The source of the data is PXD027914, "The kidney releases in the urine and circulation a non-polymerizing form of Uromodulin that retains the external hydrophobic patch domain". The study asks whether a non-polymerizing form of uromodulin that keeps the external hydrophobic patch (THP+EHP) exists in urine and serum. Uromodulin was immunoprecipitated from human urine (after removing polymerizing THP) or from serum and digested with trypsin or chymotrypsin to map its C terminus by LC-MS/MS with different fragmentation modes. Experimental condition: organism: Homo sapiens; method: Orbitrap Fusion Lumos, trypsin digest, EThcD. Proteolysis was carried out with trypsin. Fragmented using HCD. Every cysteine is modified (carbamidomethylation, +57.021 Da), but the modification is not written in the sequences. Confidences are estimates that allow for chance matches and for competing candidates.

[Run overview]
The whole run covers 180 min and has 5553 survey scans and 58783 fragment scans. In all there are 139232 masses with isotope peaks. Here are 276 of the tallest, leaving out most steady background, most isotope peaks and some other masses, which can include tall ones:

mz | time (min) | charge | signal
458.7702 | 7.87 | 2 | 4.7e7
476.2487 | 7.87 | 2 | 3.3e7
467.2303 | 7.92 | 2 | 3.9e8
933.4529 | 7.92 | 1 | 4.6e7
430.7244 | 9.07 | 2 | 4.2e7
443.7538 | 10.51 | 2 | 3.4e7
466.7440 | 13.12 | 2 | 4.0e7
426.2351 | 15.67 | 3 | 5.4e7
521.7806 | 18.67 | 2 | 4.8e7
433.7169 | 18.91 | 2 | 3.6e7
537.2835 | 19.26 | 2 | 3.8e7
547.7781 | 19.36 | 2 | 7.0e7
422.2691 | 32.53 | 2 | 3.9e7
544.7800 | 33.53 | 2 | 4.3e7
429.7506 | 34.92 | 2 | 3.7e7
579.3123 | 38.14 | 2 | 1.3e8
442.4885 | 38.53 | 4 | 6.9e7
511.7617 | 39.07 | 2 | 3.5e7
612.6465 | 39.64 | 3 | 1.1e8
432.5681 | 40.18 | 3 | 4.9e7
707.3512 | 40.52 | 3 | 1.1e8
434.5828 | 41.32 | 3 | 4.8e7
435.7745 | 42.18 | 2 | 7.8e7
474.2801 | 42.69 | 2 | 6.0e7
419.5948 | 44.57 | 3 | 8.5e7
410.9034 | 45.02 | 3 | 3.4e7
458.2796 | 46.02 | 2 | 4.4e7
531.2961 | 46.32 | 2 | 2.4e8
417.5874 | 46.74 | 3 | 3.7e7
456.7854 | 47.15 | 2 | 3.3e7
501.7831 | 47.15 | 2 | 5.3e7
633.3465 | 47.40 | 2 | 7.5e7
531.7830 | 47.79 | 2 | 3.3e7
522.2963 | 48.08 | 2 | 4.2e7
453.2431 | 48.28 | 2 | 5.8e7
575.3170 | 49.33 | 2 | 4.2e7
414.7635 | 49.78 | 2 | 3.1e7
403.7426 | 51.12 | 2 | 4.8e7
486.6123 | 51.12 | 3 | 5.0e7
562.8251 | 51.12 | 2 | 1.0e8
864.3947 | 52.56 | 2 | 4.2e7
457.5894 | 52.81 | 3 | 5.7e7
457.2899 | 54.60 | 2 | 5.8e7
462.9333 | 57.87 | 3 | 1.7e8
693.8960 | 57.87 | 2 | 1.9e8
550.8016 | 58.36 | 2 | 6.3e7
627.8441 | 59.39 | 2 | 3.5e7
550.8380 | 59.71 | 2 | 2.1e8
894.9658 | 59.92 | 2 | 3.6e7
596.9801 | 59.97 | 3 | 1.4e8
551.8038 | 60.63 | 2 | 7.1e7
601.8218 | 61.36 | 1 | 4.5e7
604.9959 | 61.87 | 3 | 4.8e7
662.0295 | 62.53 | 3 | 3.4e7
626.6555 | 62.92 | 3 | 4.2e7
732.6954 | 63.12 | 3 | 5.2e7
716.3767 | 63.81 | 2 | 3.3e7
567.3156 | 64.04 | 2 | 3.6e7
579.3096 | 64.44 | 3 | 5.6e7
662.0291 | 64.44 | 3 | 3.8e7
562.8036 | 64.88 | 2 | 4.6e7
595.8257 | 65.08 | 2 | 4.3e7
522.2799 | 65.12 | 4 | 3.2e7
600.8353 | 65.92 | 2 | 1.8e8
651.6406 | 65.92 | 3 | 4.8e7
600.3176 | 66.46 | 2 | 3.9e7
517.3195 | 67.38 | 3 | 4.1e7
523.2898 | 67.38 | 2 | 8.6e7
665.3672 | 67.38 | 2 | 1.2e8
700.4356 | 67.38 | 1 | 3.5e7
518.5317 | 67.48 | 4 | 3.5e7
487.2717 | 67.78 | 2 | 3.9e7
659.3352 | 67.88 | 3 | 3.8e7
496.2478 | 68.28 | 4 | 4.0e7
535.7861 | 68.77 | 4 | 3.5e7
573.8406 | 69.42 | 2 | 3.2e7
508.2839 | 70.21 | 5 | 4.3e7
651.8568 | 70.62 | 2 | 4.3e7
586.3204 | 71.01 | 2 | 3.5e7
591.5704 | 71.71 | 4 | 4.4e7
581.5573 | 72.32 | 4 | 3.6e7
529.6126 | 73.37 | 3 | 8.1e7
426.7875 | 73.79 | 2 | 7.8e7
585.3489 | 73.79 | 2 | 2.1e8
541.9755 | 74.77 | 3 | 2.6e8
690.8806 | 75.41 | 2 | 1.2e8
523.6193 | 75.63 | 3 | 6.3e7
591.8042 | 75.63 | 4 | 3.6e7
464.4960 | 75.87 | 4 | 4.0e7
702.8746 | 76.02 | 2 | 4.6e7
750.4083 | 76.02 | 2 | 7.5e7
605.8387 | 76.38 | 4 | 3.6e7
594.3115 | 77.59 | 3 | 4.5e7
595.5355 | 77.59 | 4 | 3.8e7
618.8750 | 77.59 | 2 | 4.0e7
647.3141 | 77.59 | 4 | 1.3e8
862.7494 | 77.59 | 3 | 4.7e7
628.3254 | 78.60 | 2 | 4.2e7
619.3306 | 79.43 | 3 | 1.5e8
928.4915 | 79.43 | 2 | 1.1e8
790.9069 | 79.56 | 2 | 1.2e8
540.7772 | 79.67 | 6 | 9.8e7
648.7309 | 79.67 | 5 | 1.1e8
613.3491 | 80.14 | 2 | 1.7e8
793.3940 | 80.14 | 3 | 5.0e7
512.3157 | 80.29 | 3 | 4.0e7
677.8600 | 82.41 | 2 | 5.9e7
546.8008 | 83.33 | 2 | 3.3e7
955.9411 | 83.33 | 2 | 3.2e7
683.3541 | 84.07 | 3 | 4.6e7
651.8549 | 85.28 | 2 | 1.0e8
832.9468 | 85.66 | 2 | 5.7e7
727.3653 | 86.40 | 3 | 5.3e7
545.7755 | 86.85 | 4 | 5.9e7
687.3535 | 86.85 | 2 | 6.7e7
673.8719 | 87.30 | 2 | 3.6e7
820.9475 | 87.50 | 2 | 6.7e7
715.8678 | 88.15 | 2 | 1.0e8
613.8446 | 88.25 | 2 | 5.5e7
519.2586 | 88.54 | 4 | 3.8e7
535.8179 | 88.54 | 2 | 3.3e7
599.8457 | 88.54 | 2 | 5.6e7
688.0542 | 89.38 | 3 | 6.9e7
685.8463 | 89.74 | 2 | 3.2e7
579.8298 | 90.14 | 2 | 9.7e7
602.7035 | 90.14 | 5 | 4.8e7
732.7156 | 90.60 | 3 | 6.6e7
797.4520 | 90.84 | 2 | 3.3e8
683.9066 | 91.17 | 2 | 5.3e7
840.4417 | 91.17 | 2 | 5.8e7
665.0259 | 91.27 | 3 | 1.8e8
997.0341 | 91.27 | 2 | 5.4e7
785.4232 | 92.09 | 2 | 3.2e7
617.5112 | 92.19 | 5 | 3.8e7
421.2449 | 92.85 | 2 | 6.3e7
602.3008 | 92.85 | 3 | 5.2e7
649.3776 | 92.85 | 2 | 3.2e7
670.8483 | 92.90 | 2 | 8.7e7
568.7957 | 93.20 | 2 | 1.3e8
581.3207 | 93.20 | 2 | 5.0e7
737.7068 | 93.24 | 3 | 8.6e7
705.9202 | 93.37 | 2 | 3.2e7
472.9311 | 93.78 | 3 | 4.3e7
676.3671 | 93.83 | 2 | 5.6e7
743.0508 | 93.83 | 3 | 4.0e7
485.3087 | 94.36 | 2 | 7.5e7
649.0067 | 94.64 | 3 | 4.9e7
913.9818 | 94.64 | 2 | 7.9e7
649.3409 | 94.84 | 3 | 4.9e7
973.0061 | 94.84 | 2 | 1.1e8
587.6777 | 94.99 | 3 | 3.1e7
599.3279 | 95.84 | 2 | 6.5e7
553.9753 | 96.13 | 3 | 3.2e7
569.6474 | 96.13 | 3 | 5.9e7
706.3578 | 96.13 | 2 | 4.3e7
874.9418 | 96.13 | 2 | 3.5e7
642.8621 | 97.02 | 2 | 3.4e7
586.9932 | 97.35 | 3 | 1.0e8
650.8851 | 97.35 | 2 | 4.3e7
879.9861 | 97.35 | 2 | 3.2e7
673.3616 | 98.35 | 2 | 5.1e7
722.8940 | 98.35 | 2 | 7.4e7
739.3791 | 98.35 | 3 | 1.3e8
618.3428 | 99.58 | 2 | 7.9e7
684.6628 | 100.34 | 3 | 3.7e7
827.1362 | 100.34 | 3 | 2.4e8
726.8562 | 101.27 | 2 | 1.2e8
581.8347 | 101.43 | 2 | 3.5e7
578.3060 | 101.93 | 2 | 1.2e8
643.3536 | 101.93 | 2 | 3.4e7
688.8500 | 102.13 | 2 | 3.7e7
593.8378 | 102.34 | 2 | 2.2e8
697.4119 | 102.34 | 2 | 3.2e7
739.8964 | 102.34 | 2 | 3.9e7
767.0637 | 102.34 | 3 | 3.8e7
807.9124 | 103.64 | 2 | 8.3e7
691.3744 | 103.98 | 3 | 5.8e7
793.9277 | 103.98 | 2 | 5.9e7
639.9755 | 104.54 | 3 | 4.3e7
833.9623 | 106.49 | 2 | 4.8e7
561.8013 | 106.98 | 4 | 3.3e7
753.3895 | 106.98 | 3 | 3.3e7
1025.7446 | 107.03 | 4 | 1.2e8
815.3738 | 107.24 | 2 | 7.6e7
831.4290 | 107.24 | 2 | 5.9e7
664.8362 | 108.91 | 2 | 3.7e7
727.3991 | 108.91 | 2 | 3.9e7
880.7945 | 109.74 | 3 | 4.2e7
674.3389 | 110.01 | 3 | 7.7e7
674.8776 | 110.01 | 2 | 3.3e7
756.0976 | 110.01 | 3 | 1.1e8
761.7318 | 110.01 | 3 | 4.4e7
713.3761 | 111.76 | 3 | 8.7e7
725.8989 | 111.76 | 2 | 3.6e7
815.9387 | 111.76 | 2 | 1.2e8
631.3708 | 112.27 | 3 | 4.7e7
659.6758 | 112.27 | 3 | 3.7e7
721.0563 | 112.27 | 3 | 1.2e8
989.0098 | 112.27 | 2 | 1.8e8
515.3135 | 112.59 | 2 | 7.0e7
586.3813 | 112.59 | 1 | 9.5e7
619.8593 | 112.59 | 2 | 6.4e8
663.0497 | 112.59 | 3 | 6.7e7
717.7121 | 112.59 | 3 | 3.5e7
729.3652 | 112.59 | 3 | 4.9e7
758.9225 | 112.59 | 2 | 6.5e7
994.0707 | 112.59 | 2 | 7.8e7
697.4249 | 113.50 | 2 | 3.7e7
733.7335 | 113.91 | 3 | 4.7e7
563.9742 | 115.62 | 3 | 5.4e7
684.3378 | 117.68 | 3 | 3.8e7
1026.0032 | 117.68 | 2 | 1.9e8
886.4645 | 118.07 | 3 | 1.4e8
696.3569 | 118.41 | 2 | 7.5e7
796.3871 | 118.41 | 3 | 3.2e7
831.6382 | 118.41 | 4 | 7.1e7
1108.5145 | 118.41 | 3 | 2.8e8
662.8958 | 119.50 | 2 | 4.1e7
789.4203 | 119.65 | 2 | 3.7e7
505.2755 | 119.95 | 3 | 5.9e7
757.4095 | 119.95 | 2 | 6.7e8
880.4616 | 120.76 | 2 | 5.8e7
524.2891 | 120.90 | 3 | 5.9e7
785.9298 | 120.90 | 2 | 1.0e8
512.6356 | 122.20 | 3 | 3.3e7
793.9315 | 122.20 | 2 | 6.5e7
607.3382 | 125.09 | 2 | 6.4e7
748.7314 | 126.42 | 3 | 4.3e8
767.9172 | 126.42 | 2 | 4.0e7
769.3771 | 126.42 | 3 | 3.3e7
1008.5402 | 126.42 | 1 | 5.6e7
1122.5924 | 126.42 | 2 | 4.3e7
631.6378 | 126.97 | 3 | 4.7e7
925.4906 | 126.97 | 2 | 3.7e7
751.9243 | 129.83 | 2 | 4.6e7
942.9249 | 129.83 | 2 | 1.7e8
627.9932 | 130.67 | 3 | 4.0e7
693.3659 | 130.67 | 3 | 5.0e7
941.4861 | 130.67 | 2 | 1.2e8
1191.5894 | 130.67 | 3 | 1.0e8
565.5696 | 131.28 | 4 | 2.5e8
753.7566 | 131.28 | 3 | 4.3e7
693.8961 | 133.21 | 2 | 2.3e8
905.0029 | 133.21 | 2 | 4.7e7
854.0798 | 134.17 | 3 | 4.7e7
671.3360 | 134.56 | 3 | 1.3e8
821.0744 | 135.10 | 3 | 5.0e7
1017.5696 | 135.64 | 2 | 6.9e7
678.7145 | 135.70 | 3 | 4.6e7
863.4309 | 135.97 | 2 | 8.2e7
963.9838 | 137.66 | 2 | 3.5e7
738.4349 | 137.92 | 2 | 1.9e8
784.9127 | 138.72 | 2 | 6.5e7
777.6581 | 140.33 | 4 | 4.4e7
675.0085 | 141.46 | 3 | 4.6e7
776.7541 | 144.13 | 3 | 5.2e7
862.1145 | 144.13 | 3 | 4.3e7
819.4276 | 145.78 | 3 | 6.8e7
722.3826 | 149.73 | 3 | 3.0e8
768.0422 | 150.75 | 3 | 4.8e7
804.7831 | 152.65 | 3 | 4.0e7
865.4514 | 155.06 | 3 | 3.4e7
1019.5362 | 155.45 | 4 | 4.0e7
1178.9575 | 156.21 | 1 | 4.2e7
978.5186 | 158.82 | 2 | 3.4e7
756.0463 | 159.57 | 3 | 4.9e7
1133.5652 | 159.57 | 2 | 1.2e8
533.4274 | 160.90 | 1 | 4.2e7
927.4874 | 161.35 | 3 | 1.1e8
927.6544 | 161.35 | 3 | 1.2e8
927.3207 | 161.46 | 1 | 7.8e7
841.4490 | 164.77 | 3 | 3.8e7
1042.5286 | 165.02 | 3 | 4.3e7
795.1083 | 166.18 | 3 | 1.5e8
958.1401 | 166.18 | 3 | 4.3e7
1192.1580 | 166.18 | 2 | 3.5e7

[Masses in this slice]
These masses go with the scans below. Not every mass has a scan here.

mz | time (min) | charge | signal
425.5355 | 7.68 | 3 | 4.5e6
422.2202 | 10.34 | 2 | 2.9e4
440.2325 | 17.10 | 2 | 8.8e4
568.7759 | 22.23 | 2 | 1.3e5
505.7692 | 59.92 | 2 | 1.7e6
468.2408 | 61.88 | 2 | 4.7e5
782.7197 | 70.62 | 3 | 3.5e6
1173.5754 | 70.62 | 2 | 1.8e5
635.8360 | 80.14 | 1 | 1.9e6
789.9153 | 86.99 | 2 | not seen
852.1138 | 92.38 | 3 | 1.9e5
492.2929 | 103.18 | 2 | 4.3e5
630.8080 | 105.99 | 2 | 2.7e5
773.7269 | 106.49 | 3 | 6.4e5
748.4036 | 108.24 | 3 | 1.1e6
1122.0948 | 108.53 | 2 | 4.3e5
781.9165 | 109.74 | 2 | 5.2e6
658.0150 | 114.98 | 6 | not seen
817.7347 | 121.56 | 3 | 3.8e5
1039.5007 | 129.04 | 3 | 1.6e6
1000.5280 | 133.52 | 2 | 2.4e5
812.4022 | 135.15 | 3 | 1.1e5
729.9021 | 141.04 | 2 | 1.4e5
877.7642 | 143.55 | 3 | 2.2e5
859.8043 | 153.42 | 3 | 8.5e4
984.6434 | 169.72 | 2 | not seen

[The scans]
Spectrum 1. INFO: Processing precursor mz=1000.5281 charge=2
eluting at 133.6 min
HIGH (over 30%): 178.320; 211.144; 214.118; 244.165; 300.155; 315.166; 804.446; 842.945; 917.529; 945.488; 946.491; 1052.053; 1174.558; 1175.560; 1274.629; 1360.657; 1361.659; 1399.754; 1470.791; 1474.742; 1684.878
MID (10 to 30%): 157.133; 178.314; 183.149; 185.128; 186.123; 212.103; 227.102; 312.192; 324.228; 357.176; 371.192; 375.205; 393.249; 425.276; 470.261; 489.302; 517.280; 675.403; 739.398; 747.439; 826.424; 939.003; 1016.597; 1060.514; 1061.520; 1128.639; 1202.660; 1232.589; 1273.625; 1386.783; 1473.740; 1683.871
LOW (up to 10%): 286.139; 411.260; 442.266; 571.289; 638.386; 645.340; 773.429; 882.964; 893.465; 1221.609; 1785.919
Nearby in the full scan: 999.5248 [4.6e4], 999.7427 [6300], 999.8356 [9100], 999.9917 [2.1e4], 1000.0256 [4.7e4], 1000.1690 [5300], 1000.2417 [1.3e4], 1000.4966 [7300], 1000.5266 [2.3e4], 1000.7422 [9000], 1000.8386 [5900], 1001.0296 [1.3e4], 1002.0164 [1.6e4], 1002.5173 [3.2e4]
Fragment matches:
186.123  a2+
214.118  b2+
244.165  y2+
312.192  TPL internal
315.166  b3+
324.228  PLL internal
375.205  y3+
411.260  VTPL internal
425.276  TPLL internal
517.280  y5+
571.289  PSLMAA internal
638.386  b6+
945.488  y9+
946.491  y9+ isotope
1060.514  y10+
1061.520  y10+ isotope
1174.558  y11+
1175.560  y11+ isotope
1273.625  y12+
1274.629  y12+ isotope
1360.657  y13+
1361.659  y13+ isotope
1473.740  y14+
1474.742  y14+ isotope
1683.871  y16+
1684.878  y16+ isotope
Suggested sequence: NVTPLLSVNDPSLMAAMPK with an M+2 precursor
Confidence in the match: 0.55
Also possible: NVTPLLSVNDPALM[+15.9949]AAMPK with an M+2 precursor (0.45)
More than one peptide fits the precursor and some of the fragments.

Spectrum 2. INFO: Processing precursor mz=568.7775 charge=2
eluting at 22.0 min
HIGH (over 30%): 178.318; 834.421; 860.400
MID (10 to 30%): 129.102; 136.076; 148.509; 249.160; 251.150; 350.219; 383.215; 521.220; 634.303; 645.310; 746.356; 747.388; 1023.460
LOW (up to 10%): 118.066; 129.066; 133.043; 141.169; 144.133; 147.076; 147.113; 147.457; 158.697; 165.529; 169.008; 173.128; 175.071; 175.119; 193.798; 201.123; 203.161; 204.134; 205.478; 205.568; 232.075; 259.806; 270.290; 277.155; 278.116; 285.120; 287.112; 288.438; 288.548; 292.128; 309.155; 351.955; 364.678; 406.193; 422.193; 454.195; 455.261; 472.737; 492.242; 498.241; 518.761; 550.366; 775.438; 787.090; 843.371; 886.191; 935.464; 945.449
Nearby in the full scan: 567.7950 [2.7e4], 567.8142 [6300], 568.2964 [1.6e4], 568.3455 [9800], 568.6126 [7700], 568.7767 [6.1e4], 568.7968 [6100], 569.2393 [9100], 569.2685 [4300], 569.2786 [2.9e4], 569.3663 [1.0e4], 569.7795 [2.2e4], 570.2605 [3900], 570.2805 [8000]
Fragment matches:
136.076  imm. Y
175.119  y1+
249.160  a2+
277.155  b2+
364.678  y6-H2O++
383.215  y3+
422.193  y7-NH3++
492.242  b4+
498.241  y4+
645.310  y5+
746.356  y6+
843.371  y7-NH3+
860.400  y7+
1023.460  y8+
Suggested sequence: IYNTFDAHR
Confidence in the match: 0.99
Also possible: n/a

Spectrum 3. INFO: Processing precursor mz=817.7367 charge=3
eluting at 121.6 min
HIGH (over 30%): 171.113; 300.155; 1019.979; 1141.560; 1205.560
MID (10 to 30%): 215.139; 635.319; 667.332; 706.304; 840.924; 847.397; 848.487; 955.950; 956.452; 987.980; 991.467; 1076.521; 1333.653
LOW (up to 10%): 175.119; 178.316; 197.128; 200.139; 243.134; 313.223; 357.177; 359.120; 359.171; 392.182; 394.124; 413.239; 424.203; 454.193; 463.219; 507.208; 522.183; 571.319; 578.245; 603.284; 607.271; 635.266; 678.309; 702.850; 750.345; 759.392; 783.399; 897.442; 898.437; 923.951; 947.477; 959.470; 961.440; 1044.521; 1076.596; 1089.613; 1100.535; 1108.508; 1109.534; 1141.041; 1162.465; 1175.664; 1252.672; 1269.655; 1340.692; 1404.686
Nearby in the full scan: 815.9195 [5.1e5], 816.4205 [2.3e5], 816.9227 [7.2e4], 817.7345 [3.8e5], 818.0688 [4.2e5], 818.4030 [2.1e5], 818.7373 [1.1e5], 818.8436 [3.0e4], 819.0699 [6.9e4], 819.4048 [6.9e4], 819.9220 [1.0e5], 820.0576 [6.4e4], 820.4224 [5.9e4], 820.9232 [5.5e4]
Fragment matches:
171.113  b2+
175.119  y1+
200.139  AK internal
215.139  LE-CO internal
243.134  LE internal
300.155  b3+
313.223  LAK internal
357.177  LGAD internal
359.120  GADD internal
359.171  PFN internal
392.182  DYL internal
394.124  DDY internal
413.239  b4+
424.203  y7++
463.219  DYLA internal
507.208  DDYL internal
571.319  y5-CH4SO+
603.284  y10++
635.319  y5+
667.332  y11++
702.850  y12++
750.345  y6+
759.392  y13++
783.399  y7-CH4SO+
840.924  y14++
847.397  y7+
897.442  y8-CH4SO+
898.437  y15++
923.951  y16-CH4SO++
955.950  y16++
956.452  y16++ isotope
959.470  y17-CH4SO++
961.440  y8+
987.980  y18-CH4SO++
991.467  y17++
1019.979  y18++
1044.521  y19-CH4SO++
1076.521  y19++
1100.535  b11-H2O+
1108.508  y9+
1141.041  y20++
1141.560  y10-CH4SO+
1205.560  y10+
1269.655  y11-CH4SO+
1333.653  y11+
1340.692  y12-CH4SO+
1404.686  y12+
Suggested sequence: GLELGADDYLAKPFNPDELM[+15.9949]AR
Confidence in the match: 0.99
Also possible: n/a

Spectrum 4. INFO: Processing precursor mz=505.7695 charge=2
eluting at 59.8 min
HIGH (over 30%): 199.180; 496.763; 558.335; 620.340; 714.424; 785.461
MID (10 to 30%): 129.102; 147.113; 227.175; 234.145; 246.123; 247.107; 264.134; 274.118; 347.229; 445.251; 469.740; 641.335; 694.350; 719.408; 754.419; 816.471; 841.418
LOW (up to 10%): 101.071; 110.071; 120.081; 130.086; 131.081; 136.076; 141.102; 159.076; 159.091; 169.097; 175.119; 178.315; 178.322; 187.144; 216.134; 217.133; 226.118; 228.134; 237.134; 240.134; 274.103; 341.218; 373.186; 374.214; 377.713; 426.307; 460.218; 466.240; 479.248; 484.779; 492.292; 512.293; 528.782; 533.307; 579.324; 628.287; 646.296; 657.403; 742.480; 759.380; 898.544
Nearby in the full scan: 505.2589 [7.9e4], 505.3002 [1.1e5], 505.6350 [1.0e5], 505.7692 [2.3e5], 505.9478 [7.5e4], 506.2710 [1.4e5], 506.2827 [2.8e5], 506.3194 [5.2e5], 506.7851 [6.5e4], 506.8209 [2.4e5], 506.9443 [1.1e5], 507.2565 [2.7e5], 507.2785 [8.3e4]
Fragment matches:
101.071  a1+
129.102  y1-H2O+
130.086  y1-NH3+
136.076  imm. Y
147.113  y1+
159.091  imm. W
216.134  y2-H2O+
234.145  y2+
264.134  a2+
274.118  b2-H2O+
347.229  y3+
373.186  b3-H2O+
460.218  b4-H2O+
496.763  p-H2O++
533.307  y4+
620.340  y5+
646.296  b5-H2O+
719.408  y6+
759.380  b6-H2O+
Suggested sequence: QYVSWLSK
Confidence in the match: 0.99
Also possible: n/a
Further peaks fit a co-eluting peptide: APFDLYQR, 2+, precursor 505.26. Ions: b2+ 169.097, y1+ 175.119, y3+ 466.240, y4+ 579.324, y5+ 694.350, y6+ 841.418

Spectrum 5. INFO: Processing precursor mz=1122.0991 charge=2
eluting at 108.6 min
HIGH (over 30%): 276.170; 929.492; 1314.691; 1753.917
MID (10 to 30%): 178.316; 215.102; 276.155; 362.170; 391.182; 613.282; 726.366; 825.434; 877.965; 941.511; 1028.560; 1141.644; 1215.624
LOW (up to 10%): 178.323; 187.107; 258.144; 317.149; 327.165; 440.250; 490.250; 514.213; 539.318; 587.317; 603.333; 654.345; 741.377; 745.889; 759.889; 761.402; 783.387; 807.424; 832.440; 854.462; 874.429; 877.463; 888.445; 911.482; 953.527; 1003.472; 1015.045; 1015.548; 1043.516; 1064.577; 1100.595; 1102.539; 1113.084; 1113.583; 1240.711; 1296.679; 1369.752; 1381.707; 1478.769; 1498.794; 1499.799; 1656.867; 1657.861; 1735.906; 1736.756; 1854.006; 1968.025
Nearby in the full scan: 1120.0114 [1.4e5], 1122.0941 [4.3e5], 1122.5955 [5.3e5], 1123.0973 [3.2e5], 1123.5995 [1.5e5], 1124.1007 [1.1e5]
Fragment matches:
187.107  a2+
215.102  b2+
258.144  y2-H2O+
276.155  y2+
276.170  FK internal
327.165  PAGT internal
362.170  b3+
391.182  y3+
440.250  PAGTL internal
490.250  y4+
514.213  PGTEE internal
539.318  PAGTLV internal
587.317  b5+
603.333  y5+
613.282  PGTEEV internal
761.402  y7+
832.440  y8+
874.429  b8+
877.463  b17++
877.965  b17++ isotope
911.482  y9-H2O+
929.492  y9+
941.511  y18++
1003.472  b9+
1015.045  y19++
1015.548  y19++ isotope
1028.560  y10+
1064.577  y20++
1102.539  b10+
1113.084  p-H2O++
1113.583  p-NH3++
1141.644  y11+
1215.624  b11+
1240.711  y12+
1296.679  b12-H2O+
1314.691  b12+
1369.752  y13+
1498.794  y14+
1499.799  y14+ isotope
1656.867  y16+
1657.861  y16+ isotope
1968.025  b19+
Suggested sequence: DVFKPGTEEVIVPAGTLVDEK
Confidence in the match: 0.99
Also possible: n/a

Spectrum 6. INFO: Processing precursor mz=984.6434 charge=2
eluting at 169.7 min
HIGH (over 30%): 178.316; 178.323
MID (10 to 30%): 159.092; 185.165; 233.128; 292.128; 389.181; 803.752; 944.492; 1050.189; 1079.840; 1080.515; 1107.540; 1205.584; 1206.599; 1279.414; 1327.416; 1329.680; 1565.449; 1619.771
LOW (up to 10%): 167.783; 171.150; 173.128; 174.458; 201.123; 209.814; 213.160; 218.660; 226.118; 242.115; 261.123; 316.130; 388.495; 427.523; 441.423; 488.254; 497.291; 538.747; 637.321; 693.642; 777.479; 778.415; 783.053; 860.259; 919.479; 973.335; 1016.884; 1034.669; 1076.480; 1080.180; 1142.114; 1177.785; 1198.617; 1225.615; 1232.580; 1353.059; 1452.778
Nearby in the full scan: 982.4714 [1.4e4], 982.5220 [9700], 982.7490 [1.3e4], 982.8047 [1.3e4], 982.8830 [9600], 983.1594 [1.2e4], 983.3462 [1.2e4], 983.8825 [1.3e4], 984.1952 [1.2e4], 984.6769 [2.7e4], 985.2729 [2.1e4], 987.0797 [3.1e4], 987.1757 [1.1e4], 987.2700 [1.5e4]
Fragment matches: none
Suggested sequence: no confident match

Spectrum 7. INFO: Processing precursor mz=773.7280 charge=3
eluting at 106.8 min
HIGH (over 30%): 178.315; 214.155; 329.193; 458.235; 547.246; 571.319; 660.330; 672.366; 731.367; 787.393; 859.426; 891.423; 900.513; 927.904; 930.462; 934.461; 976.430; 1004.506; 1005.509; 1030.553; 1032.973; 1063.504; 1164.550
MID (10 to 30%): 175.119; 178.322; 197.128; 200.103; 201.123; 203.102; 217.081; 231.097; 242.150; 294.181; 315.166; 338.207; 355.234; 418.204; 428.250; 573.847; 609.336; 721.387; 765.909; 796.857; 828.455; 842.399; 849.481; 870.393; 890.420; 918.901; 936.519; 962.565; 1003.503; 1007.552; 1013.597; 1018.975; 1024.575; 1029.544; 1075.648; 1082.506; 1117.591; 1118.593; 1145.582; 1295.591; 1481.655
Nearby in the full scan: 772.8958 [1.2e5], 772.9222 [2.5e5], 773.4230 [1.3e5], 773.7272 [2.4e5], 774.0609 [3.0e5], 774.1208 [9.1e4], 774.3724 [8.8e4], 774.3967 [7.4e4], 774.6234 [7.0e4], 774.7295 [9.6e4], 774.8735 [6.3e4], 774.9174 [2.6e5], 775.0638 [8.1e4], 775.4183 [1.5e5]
Fragment matches: none
Suggested sequence: no confident match

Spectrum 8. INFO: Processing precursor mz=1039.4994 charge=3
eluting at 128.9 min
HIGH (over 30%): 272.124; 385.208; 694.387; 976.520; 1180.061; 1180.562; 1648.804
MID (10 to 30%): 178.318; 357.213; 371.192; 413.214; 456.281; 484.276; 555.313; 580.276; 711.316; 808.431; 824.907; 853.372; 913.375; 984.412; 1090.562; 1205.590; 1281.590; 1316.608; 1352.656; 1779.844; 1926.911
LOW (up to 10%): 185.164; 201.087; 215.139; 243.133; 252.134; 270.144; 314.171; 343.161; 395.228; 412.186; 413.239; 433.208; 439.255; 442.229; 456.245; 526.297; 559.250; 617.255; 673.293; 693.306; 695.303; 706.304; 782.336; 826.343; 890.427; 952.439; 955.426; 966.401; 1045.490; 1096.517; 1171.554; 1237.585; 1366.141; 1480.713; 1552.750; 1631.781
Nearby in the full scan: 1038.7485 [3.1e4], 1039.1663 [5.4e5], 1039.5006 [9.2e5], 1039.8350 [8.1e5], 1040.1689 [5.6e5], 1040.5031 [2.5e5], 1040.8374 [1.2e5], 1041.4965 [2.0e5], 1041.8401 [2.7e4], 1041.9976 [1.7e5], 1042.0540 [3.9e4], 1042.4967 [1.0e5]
Fragment matches:
201.087  AE internal
215.139  EI-CO internal
243.133  EI internal
252.134  PAT-H2O internal
270.144  PAT internal
272.124  b3+
314.171  AEI internal
357.213  a4+
385.208  b4+
412.186  TYF internal
413.214  y3+
413.239  AEIV internal
433.208  PATY internal
456.281  a5+
484.276  b5+
526.297  y4+
555.313  b6+
559.250  PAQFD internal
580.276  PATYF internal
673.293  PAQFDN internal
694.387  y6+
711.316  PATYFM internal
808.431  y7+
824.907  y15++
890.427  y16++
976.520  y9+
1045.490  y18++
1090.562  y10+
1171.554  b12-H2O+
1180.061  y21++
1180.562  y21++ isotope
1205.590  y11+
1237.585  y22++
1316.608  y24++
1352.656  y12+
1366.141  y25++
1480.713  y13+
1631.781  y15-NH3+
1648.804  y15+
1779.844  y16+
1926.911  y17+
Suggested sequence: AAEIVASDPATYFMPAQFDNPANPAIHEK with an M+1 precursor
Confidence in the match: 0.90
Also possible: n/a

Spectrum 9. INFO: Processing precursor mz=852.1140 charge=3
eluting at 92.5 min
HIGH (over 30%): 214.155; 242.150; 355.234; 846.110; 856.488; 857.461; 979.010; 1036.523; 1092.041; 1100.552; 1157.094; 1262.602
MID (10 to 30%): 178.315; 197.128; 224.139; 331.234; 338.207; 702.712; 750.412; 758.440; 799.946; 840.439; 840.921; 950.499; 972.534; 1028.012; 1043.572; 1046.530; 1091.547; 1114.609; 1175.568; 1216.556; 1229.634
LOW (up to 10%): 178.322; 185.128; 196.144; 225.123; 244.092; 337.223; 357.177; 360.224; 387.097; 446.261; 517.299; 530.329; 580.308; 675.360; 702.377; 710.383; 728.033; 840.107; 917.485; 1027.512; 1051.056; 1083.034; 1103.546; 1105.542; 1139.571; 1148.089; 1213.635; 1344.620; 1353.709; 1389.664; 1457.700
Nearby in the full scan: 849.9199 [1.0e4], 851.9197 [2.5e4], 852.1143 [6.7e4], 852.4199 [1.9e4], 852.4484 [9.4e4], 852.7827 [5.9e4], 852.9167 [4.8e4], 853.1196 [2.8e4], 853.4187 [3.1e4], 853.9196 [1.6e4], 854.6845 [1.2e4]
Fragment matches:
185.128  AL internal
214.155  a2+
224.139  b2-H2O+
225.123  b2-NH3+
242.150  b2+
244.092  QD internal
331.234  y3+
337.223  b3-H2O+
338.207  b3-NH3+
355.234  b3+
357.177  LQD internal
446.261  y4+
517.299  y5+
580.308  b5-H2O+
750.412  y14++
799.946  y15++
840.921  b15-H2O++
846.110  p-H2O+++
856.488  y8+
857.461  y16++
950.499  y17++
979.010  y18++
1027.512  y19-H2O++
1028.012  y19-NH3++
1036.523  y19++
1046.530  b19-NH3++
1091.547  y20-H2O++
1092.041  y20-NH3++
1100.552  y20++
1103.546  b20-H2O++
1157.094  y21++
1213.635  y22++
Suggested sequence: QLLQDGWDVTATVRDPNKADALK
Confidence in the match: 0.99
Also possible: n/a

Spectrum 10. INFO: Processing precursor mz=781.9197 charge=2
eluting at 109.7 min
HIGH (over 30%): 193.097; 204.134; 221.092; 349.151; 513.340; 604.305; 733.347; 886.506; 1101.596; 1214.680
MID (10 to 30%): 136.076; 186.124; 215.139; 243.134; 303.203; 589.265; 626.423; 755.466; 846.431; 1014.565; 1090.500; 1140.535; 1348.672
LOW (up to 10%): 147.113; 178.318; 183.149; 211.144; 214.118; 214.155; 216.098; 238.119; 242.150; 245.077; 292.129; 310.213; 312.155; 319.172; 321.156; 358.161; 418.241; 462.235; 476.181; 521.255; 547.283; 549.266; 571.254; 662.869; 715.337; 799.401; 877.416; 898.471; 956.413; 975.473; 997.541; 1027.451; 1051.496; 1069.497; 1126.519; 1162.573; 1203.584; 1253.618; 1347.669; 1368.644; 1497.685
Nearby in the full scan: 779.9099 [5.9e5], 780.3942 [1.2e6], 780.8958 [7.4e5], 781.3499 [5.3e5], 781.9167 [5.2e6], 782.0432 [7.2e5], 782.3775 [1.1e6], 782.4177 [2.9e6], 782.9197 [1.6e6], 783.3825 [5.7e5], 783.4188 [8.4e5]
Fragment matches:
136.076  imm. Y
147.113  y1+
183.149  LP-CO internal
186.124  y2-H2O+
193.097  a2+
204.134  y2+
211.144  LP internal
214.155  QI-CO internal
216.098  SQ internal
221.092  b2+
242.150  QI internal
292.129  YQ internal
303.203  y3+
310.213  PIV internal
321.156  a3+
349.151  b3+
462.235  b4+
476.181  SQME internal
513.340  y5+
549.266  b5+
626.423  y6+
662.869  y12-H2O++
755.466  y7+
886.506  y8+
997.541  y9-NH3+
1014.565  y9+
1101.596  y10+
1214.680  y11+
Suggested sequence: GYQISQMELPIVGK
Confidence in the match: 0.99
Also possible: n/a
Further peaks fit a co-eluting peptide: IEESLSHCLAIDEIEGEVSGR, 3+, precursor 781.71. Ions: b2+ 243.134, y3+ 319.172, y4+ 418.241, y5+ 547.283, y6+ 604.305, y7+ 733.347, y8+ 846.431, b8+ 956.413, y9+ 975.473, b9+ 1069.497, y10+ 1090.500, b10+ 1140.535, y11+ 1203.584, b11+ 1253.618, b12+ 1368.644, b13+ 1497.685

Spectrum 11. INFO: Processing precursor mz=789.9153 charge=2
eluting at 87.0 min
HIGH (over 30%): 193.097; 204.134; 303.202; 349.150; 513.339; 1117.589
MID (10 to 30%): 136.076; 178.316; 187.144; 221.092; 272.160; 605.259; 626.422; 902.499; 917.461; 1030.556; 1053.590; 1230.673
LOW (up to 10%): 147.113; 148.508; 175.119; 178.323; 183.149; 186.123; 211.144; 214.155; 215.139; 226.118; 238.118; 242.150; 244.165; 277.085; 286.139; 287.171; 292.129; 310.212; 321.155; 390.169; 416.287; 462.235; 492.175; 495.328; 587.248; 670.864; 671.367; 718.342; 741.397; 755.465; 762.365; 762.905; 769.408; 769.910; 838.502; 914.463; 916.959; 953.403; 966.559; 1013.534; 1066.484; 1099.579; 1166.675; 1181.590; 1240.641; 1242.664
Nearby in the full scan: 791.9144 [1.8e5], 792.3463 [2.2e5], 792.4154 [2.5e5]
Relative to scan 10, the neutral mass is about 15.99 Da heavier. The peaks in common include that scan's b3+, b4+, y1+, y2+, y3+, y5+, y6+ and y7+. Moved by the same mass: that scan's y8+ to 902.499, y9+ to 1030.556, y10+ to 1117.589, y11+ to 1230.673.
Fragment matches:
136.076  imm. Y
147.113  y1+
183.149  LP-CO internal
186.123  y2-H2O+
193.097  a2+
204.134  y2+
211.144  LP internal
214.155  QI-CO internal
221.092  b2+
242.150  QI internal
277.085  M[+15.9949]E internal
292.129  YQ internal
303.202  y3+
310.212  PIV internal
321.155  a3+
349.150  b3+
390.169  M[+15.9949]EL internal
416.287  y4+
462.235  b4+
492.175  SQM[+15.9949]E internal
513.339  y5+
626.422  y6+
670.864  y12-H2O++
671.367  y12-H2O++ isotope
755.465  y7+
838.502  y8-CH4SO+
902.499  y8+
953.403  b8+
966.559  y9-CH4SO+
1013.534  y9-NH3+
1030.556  y9+
1053.590  y10-CH4SO+
1066.484  b9+
1099.579  y10-H2O+
1117.589  y10+
1166.675  y11-CH4SO+
1230.673  y11+
Suggested sequence: GYQISQM[+15.9949]ELPIVGK
Confidence in the match: 0.99
Also possible: n/a

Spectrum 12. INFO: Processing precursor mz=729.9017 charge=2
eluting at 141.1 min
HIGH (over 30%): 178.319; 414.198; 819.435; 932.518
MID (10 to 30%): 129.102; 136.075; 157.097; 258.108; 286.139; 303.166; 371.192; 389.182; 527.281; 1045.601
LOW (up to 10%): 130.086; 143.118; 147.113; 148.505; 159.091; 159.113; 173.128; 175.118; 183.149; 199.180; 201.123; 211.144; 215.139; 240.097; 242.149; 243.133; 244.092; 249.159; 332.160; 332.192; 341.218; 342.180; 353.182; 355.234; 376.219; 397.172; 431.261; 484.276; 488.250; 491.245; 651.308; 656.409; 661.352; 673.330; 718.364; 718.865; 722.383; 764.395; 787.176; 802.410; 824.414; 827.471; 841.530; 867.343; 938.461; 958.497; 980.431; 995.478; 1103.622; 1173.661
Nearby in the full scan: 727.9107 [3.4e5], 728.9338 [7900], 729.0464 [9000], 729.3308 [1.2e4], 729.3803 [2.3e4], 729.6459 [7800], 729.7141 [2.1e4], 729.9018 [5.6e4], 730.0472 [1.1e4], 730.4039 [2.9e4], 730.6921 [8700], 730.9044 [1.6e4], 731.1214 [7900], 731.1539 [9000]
Fragment matches:
129.102  a1+
130.086  y1-NH3+
136.075  imm. Y
147.113  y1+
157.097  b1+
183.149  LP-CO internal
201.123  y2-NH3+
211.144  LP internal
240.097  EQ-H2O internal
242.149  QL internal
258.108  EQ internal
286.139  b2+
332.192  y3+
353.182  y6-NH3++
355.234  QLL internal
371.192  EQL internal
389.182  PYQ internal
397.172  b3-NH3+
414.198  b3+
431.261  y4+
484.276  EQLL internal
488.250  PYQV internal
527.281  b4+
673.330  PYQVNA internal
722.383  y6+
802.410  y7-NH3+
819.435  y7+
932.518  y8+
1045.601  y9+
1173.661  y10+
Suggested sequence: [+43.0058]-IEQLLPYQVNAK
Confidence in the match: 0.90
Also possible: n/a

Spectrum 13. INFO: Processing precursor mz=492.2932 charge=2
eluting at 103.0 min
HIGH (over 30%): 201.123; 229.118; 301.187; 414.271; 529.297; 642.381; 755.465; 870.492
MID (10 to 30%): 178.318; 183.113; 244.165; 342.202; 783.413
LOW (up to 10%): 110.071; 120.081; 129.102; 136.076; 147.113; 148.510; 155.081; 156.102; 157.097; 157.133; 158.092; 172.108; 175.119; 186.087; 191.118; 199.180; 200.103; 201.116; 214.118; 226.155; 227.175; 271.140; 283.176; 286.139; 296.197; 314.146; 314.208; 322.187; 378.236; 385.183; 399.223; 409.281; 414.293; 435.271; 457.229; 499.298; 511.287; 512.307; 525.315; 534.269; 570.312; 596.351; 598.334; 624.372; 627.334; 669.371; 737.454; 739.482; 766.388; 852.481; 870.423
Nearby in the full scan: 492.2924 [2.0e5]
Fragment matches:
129.102  y1-H2O+
147.113  y1+
155.081  GP internal
199.180  LL-CO internal
201.123  a2+
226.155  y2-H2O+
227.175  LL internal
229.118  b2+
244.165  y2+
283.176  y3-H2O+
286.139  DLG internal
301.187  y3+
314.208  a3+
342.202  b3+
378.236  y7++
399.223  LDLG internal
414.271  y4+
457.229  DLLD internal
511.287  y5-H2O+
529.297  y5+
570.312  b5+
624.372  y6-H2O+
642.381  y6+
737.454  y7-H2O+
755.465  y7+
852.481  y8-H2O+
870.492  y8+
Suggested sequence: LDLLDLGPK
Confidence in the match: 0.50
Also possible: IDLLDLGPK (0.50)
The I/L forms fit the peaks equally well.

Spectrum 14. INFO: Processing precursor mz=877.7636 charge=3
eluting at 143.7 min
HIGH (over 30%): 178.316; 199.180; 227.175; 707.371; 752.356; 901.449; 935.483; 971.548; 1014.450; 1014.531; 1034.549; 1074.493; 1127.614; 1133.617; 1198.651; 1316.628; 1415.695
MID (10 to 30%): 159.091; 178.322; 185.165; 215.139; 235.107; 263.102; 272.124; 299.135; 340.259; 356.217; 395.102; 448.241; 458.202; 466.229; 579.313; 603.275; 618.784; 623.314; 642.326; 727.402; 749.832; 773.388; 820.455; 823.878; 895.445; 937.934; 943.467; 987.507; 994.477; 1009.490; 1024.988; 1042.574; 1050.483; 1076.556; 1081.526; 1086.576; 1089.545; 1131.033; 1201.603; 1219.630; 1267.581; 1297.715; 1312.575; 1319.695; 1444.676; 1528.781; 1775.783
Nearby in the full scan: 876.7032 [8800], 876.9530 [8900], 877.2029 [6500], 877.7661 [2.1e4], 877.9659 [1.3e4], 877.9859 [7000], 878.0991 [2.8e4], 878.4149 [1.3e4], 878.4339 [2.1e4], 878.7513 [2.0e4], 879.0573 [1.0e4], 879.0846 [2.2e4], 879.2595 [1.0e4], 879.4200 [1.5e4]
Fragment matches:
159.091  imm. W
235.107  a2+
263.102  b2+
299.135  PSN internal
466.229  y4+
579.313  y5+
603.275  b5+
623.314  PKDPNA internal
707.371  y7+
749.832  b13++
820.455  y8+
935.483  y9+
1014.450  b9+
1034.549  y10+
1133.617  y11+
1312.575  b12+
1319.695  y12+
Suggested sequence: FDPKDPNAEPSNWVVDIGAIGFDK
Confidence in the match: 0.90
Also possible: n/a

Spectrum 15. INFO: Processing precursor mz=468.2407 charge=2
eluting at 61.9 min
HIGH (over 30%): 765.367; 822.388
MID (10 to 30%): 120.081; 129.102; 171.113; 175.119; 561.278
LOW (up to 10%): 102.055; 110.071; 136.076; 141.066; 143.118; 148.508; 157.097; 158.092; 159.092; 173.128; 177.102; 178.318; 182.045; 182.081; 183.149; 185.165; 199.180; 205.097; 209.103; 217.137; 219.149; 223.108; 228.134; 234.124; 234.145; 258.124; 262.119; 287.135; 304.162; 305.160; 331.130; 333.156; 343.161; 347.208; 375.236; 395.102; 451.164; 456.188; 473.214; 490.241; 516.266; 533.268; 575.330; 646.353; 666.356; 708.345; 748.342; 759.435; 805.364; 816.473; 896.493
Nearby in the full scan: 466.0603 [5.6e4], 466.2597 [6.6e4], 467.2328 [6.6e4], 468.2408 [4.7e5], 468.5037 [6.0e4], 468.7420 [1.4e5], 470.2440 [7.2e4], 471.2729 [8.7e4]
Fragment matches:
102.055  imm. E
120.081  imm. F
143.118  a2+
158.092  y1-NH3+
159.092  imm. W
171.113  b2+
175.119  y1+
177.102  GF-CO internal
205.097  GF internal
228.134  b3+
258.124  AW internal
262.119  GGF internal
287.135  y2-NH3+
304.162  y2+
333.156  GGFA internal
473.214  y3-NH3+
490.241  y3+
561.278  y4+
708.345  y5+
748.342  y6-NH3+
765.367  y6+
805.364  y7-NH3+
822.388  y7+
Suggested sequence: IGGFAWER
Confidence in the match: 0.85
Also possible: LGGFAWER (0.15)
The I/L forms fit the peaks equally well.

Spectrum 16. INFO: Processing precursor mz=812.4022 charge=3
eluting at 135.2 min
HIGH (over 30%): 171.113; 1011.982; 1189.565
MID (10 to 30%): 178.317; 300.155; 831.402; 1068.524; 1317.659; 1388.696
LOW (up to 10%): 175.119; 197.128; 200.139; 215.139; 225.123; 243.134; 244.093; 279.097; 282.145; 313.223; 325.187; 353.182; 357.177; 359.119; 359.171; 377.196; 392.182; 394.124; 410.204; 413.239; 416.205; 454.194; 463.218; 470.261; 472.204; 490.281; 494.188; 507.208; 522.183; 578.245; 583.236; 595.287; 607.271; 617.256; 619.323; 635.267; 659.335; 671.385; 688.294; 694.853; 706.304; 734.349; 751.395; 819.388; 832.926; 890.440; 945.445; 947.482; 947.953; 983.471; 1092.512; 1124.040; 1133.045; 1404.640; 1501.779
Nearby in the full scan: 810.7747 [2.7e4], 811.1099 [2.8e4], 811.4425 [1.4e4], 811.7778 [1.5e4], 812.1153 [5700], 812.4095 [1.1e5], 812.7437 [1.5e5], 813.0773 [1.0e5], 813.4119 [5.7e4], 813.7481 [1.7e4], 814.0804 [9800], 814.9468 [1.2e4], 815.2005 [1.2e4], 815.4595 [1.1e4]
Against scan 3, this peptide measures about 16.00 Da lighter. Recurring here: that scan's b2+, b3+, b4+ and y1+. Shifted by that mass, divided by the ion's charge: that scan's y5+ to 619.323, y6+ to 734.349, y7+ to 831.402, y7++ to 416.205, y8+ to 945.445.
Fragment matches:
171.113  b2+
175.119  y1+
200.139  AK internal
215.139  LE-CO internal
225.123  LE-H2O internal
243.134  LE internal
244.093  GAD internal
279.097  DY internal
282.145  b3-H2O+
300.155  b3+
313.223  LAK internal
357.177  LGAD internal
359.119  GADD internal
359.171  PFN internal
377.196  y3+
392.182  DYL internal
394.124  DDY internal
413.239  b4+
416.205  y7++
463.218  DYLA internal
470.261  b5+
490.281  y4+
507.208  DDYL internal
595.287  y10++
619.323  y5+
659.335  y11++
694.853  y12++
734.349  y6+
751.395  y13++
831.402  y7+
832.926  y14++
890.440  y15++
945.445  y8+
947.953  y16++
983.471  y17++
1011.982  y18++
1068.524  y19++
1092.512  y9+
1124.040  y20-H2O++
1133.045  y20++
1189.565  y10+
1317.659  y11+
1388.696  y12+
1501.779  y13+
Suggested sequence: GLELGADDYLAKPFNPDELMAR
Confidence in the match: 0.99
Also possible: n/a

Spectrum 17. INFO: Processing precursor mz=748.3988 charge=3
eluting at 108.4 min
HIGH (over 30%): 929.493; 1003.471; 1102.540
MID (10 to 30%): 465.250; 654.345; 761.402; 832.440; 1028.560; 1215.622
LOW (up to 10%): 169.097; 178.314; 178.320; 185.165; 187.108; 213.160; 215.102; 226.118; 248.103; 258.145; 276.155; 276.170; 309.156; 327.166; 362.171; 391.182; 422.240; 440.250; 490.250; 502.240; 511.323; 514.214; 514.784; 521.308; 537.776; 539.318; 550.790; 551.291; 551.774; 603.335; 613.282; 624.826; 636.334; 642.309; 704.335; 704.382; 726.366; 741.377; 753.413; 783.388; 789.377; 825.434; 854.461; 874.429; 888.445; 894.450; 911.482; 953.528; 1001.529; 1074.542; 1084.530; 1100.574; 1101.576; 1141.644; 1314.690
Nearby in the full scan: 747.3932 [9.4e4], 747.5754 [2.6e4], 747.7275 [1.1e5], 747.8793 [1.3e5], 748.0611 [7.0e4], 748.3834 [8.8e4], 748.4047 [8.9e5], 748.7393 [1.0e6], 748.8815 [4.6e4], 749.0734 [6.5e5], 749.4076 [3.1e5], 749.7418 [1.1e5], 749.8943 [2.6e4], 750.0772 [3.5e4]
Same neutral mass as scan 5, in a different charge state and at about the same time. The peaks in common include scan 5's y3+, y4+, y5+, y7+, y8+, y9+, y10+ and y11+.
Fragment matches:
169.097  PA internal
185.165  VI-CO internal
187.108  a2+
213.160  VI internal
215.102  b2+
226.118  PAG internal
258.145  y2-H2O+
276.155  y2+
276.170  FK internal
327.166  PAGT internal
362.171  b3+
391.182  y3+
440.250  PAGTL internal
465.250  y9++
490.250  y4+
502.240  b9++
514.214  PGTEE internal
514.784  y10++
539.318  PAGTLV internal
551.774  b10++
603.335  y5+
613.282  PGTEEV internal
704.382  y6+
761.402  y7+
832.440  y8+
874.429  b8+
911.482  y9-H2O+
929.493  y9+
1003.471  b9+
1028.560  y10+
1074.542  a10+
1084.530  b10-H2O+
1102.540  b10+
1141.644  y11+
1215.622  b11+
1314.690  b12+
Suggested sequence: DVFKPGTEEVIVPAGTLVDEK
Confidence in the match: 0.99
Also possible: n/a

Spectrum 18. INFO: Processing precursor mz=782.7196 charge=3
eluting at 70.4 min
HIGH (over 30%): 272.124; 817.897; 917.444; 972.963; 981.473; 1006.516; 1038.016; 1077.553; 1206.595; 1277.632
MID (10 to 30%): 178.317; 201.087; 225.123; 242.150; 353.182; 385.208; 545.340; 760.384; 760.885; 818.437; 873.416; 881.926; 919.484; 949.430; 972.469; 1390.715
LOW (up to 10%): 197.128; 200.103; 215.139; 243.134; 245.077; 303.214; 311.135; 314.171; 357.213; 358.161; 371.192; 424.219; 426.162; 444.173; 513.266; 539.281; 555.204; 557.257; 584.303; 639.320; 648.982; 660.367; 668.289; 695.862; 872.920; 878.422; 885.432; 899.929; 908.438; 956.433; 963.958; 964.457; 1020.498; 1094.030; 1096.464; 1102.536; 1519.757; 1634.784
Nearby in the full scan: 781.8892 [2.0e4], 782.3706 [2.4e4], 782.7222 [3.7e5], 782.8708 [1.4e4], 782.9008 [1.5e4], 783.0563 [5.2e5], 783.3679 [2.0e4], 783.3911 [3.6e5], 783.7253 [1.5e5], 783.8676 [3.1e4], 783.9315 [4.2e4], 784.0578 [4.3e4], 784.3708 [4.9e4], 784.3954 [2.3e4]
Fragment matches:
200.103  QA internal
201.087  AE internal
215.139  EL-CO internal
225.123  EL-H2O internal
242.150  LQ internal
243.134  EL internal
245.077  DE internal
272.124  b3+
303.214  y2+
314.171  AEL internal
353.182  ELQ-H2O internal
357.213  a4+
358.161  DEL internal
371.192  ELQ internal
385.208  b4+
444.173  AQDE internal
513.266  b5+
539.281  y10++
545.340  y4+
584.303  b6+
639.320  y12++
660.367  y5+
695.862  y13++
760.384  y14++
760.885  y14++ isotope
817.897  y15++
818.437  y7+
872.920  y16-H2O++
873.416  y16-NH3++
881.926  y16++
908.438  y17-H2O++
917.444  y17++
919.484  y8+
956.433  b9+
972.469  y18-H2O++
972.963  y18-NH3++
981.473  y18++
1006.516  y9+
1038.016  y19++
1077.553  y10+
1094.030  y20-NH3++
1102.536  y20++
1206.595  y11+
1277.632  y12+
1390.715  y13+
1519.757  y14+
1634.784  y15+
Suggested sequence: AAELQAQDELAEASTGTDLERK
Confidence in the match: 0.99
Also possible: n/a

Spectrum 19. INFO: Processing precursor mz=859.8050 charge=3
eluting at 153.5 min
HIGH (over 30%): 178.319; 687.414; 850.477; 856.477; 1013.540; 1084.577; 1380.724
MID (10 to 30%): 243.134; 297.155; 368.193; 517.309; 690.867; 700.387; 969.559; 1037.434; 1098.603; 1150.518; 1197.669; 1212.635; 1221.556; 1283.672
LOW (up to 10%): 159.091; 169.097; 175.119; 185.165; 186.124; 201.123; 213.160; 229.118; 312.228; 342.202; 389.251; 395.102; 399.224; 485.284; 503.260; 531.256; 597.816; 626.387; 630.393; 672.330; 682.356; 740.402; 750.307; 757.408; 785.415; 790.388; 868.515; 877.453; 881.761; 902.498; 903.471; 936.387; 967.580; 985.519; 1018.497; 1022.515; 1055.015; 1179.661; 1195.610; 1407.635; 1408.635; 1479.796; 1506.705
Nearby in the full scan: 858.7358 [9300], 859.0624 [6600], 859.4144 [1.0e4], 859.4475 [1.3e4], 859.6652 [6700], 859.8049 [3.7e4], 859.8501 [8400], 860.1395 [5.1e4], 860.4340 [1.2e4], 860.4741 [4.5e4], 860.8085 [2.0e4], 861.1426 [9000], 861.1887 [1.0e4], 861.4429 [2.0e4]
Fragment matches:
169.097  PA internal
175.119  y1+
185.165  VL-CO internal
186.124  y3-H2O++
201.123  DL-CO internal
213.160  VL internal
229.118  DL internal
243.134  LE internal
297.155  PAQ internal
342.202  DLL internal
368.193  PAQA internal
389.251  y3+
399.224  DLLG internal
485.284  b9++
517.309  y4+
531.256  PAQAY internal
597.816  y10-H2O++
630.393  y5+
682.356  y12-NH3++
687.414  y6+
690.867  y12++
700.387  b6+
740.402  y13++
757.408  b7+
850.477  y7+
856.477  b8+
969.559  b9+
1013.540  y8+
1084.577  y9+
1098.603  b10+
1179.661  b11-H2O+
1195.610  y10-NH3+
1197.669  b11+
1212.635  y10+
1283.672  y11+
1380.724  y12+
1479.796  y13+
Suggested sequence: TEKDLLGVLEVPAQAYYGIQTLR
Confidence in the match: 0.99
Also possible: n/a

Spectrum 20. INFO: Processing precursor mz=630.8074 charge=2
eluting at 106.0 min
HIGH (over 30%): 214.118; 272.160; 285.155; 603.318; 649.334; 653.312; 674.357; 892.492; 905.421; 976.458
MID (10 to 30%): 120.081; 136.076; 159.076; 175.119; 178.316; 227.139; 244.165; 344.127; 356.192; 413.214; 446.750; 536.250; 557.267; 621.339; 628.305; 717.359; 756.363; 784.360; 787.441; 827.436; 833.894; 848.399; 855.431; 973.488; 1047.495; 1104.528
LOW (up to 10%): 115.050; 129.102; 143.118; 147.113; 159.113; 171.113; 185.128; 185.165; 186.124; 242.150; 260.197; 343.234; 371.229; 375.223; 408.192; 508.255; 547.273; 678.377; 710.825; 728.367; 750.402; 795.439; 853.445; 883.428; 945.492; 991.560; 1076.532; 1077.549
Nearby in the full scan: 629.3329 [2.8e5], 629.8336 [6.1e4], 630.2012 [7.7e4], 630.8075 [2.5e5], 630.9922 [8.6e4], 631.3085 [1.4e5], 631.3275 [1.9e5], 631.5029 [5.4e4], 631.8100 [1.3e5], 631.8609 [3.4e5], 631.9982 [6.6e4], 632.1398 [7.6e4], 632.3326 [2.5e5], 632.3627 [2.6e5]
Fragment matches:
115.050  b1+
129.102  y1-H2O+
147.113  y1+
186.124  a2+
214.118  b2+
242.150  VAA internal
260.197  y2+
285.155  b3+
344.127  PMD internal
356.192  b4+
375.223  y3+
413.214  b5+
603.318  y5+
717.359  y6+
848.399  y7+
905.421  y8+
976.458  y9+
1047.495  y10+
Suggested sequence: [+43.0058]-AVAAGMNPMDLK
Confidence in the match: 0.85
Also possible: n/a

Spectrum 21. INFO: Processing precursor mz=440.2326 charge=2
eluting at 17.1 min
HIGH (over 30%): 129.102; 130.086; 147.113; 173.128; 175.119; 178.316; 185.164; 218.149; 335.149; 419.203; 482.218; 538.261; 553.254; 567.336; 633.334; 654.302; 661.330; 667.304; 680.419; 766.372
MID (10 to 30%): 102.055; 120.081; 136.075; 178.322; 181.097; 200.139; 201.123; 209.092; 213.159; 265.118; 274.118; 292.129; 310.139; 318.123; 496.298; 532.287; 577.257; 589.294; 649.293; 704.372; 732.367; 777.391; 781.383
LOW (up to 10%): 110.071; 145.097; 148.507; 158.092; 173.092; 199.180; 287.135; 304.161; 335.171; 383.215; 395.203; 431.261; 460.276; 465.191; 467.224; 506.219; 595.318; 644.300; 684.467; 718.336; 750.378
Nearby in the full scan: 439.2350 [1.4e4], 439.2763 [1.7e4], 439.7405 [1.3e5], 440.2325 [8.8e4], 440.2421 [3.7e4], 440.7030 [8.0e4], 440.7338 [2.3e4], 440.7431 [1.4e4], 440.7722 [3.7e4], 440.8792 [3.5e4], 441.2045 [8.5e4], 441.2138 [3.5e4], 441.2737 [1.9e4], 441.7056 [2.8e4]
Fragment matches:
102.055  imm. E
136.075  imm. Y
158.092  y1-NH3+
175.119  y1+
185.164  a2+
213.159  b2+
287.135  y2-NH3+
304.161  y2+
467.224  y3+
538.261  y4+
649.293  y5-H2O+
667.304  y5+
766.372  y6+
Suggested sequence: IVEAYER
Confidence in the match: 0.98
Also possible: n/a

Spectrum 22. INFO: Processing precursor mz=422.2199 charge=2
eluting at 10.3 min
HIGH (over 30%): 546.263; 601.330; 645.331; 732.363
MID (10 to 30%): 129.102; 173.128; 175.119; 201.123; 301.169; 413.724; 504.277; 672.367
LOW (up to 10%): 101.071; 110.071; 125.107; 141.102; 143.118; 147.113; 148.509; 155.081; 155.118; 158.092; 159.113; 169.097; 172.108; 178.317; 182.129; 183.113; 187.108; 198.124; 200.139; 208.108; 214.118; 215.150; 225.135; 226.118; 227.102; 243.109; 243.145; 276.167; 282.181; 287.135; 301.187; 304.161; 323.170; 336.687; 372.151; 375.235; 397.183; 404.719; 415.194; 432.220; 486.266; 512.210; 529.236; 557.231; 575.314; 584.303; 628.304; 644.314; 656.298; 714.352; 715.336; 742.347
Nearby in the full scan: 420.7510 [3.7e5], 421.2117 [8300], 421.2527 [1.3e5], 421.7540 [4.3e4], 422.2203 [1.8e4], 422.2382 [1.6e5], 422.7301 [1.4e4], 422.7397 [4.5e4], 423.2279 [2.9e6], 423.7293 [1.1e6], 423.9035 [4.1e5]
Fragment matches:
129.102  y1-H2O+
147.113  y1+
200.139  y2-H2O+
201.123  y2-NH3+
226.118  b2-H2O+
227.102  b2-NH3+
397.183  b4-H2O+
415.194  b4+
486.266  y5+
512.210  b5-NH3+
529.236  b5+
715.336  y7+
Suggested sequence: KDNGNPAK
Confidence in the match: 0.80
Also possible: n/a

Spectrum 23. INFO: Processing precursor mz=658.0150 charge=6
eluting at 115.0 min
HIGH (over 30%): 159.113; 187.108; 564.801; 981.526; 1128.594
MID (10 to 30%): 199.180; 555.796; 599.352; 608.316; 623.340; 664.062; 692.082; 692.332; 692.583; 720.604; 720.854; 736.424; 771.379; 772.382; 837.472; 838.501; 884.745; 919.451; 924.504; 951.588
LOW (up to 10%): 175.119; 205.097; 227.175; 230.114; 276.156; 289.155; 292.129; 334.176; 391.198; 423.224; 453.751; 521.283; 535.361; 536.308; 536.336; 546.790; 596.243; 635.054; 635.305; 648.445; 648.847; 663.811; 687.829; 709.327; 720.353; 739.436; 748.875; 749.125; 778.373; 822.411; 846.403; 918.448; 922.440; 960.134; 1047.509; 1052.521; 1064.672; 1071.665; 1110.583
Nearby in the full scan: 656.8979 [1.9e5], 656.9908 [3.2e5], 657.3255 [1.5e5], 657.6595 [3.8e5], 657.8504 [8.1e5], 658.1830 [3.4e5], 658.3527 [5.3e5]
Fragment matches:
175.119  y1+
276.156  a3+
599.352  y5+
739.436  b7+
778.373  y21+++
838.501  b8+
846.403  y23+++
884.745  y24+++
922.440  y25+++
951.588  b9+
960.134  y26+++
1064.672  b10+
Suggested sequence: TTTPKPLVLIILDGFGHSESHHDNAVYSANKPVLDR with an M+1 precursor
Confidence in the match: 0.85
Also possible: n/a

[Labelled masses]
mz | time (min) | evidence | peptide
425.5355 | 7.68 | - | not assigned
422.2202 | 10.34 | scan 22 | KDNGNPAK (uncertain)
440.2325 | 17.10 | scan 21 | IVEAYER
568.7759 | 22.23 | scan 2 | IYNTFDAHR
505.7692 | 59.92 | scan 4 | QYVSWLSK
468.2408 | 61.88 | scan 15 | IGGFAWER
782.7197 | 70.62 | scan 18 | AAELQAQDELAEASTGTDLERK
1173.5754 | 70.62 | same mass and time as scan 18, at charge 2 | AAELQAQDELAEASTGTDLERK
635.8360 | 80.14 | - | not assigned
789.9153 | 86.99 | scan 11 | GYQISQM[+15.9949]ELPIVGK
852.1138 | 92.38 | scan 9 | QLLQDGWDVTATVRDPNKADALK
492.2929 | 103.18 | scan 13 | LDLLDLGPK (I or L uncertain)
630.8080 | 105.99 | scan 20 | [+43.0058]-AVAAGMNPMDLK
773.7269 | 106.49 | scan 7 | not assigned
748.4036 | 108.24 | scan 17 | DVFKPGTEEVIVPAGTLVDEK
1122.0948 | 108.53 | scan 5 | DVFKPGTEEVIVPAGTLVDEK
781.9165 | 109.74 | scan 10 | GYQISQMELPIVGK
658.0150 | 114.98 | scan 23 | TTTPKPLVLIILDGFGHSESHHDNAVYSANKPVLDR with an M+1 precursor
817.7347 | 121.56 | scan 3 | GLELGADDYLAKPFNPDELM[+15.9949]AR
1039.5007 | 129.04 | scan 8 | AAEIVASDPATYFMPAQFDNPANPAIHEK with an M+1 precursor
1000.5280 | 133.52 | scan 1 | NVTPLLSVNDPSLMAAMPK with an M+2 precursor (uncertain)
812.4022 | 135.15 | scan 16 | GLELGADDYLAKPFNPDELMAR
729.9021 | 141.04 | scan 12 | [+43.0058]-IEQLLPYQVNAK
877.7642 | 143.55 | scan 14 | FDPKDPNAEPSNWVVDIGAIGFDK
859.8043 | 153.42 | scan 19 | TEKDLLGVLEVPAQAYYGIQTLR
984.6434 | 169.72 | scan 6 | not assigned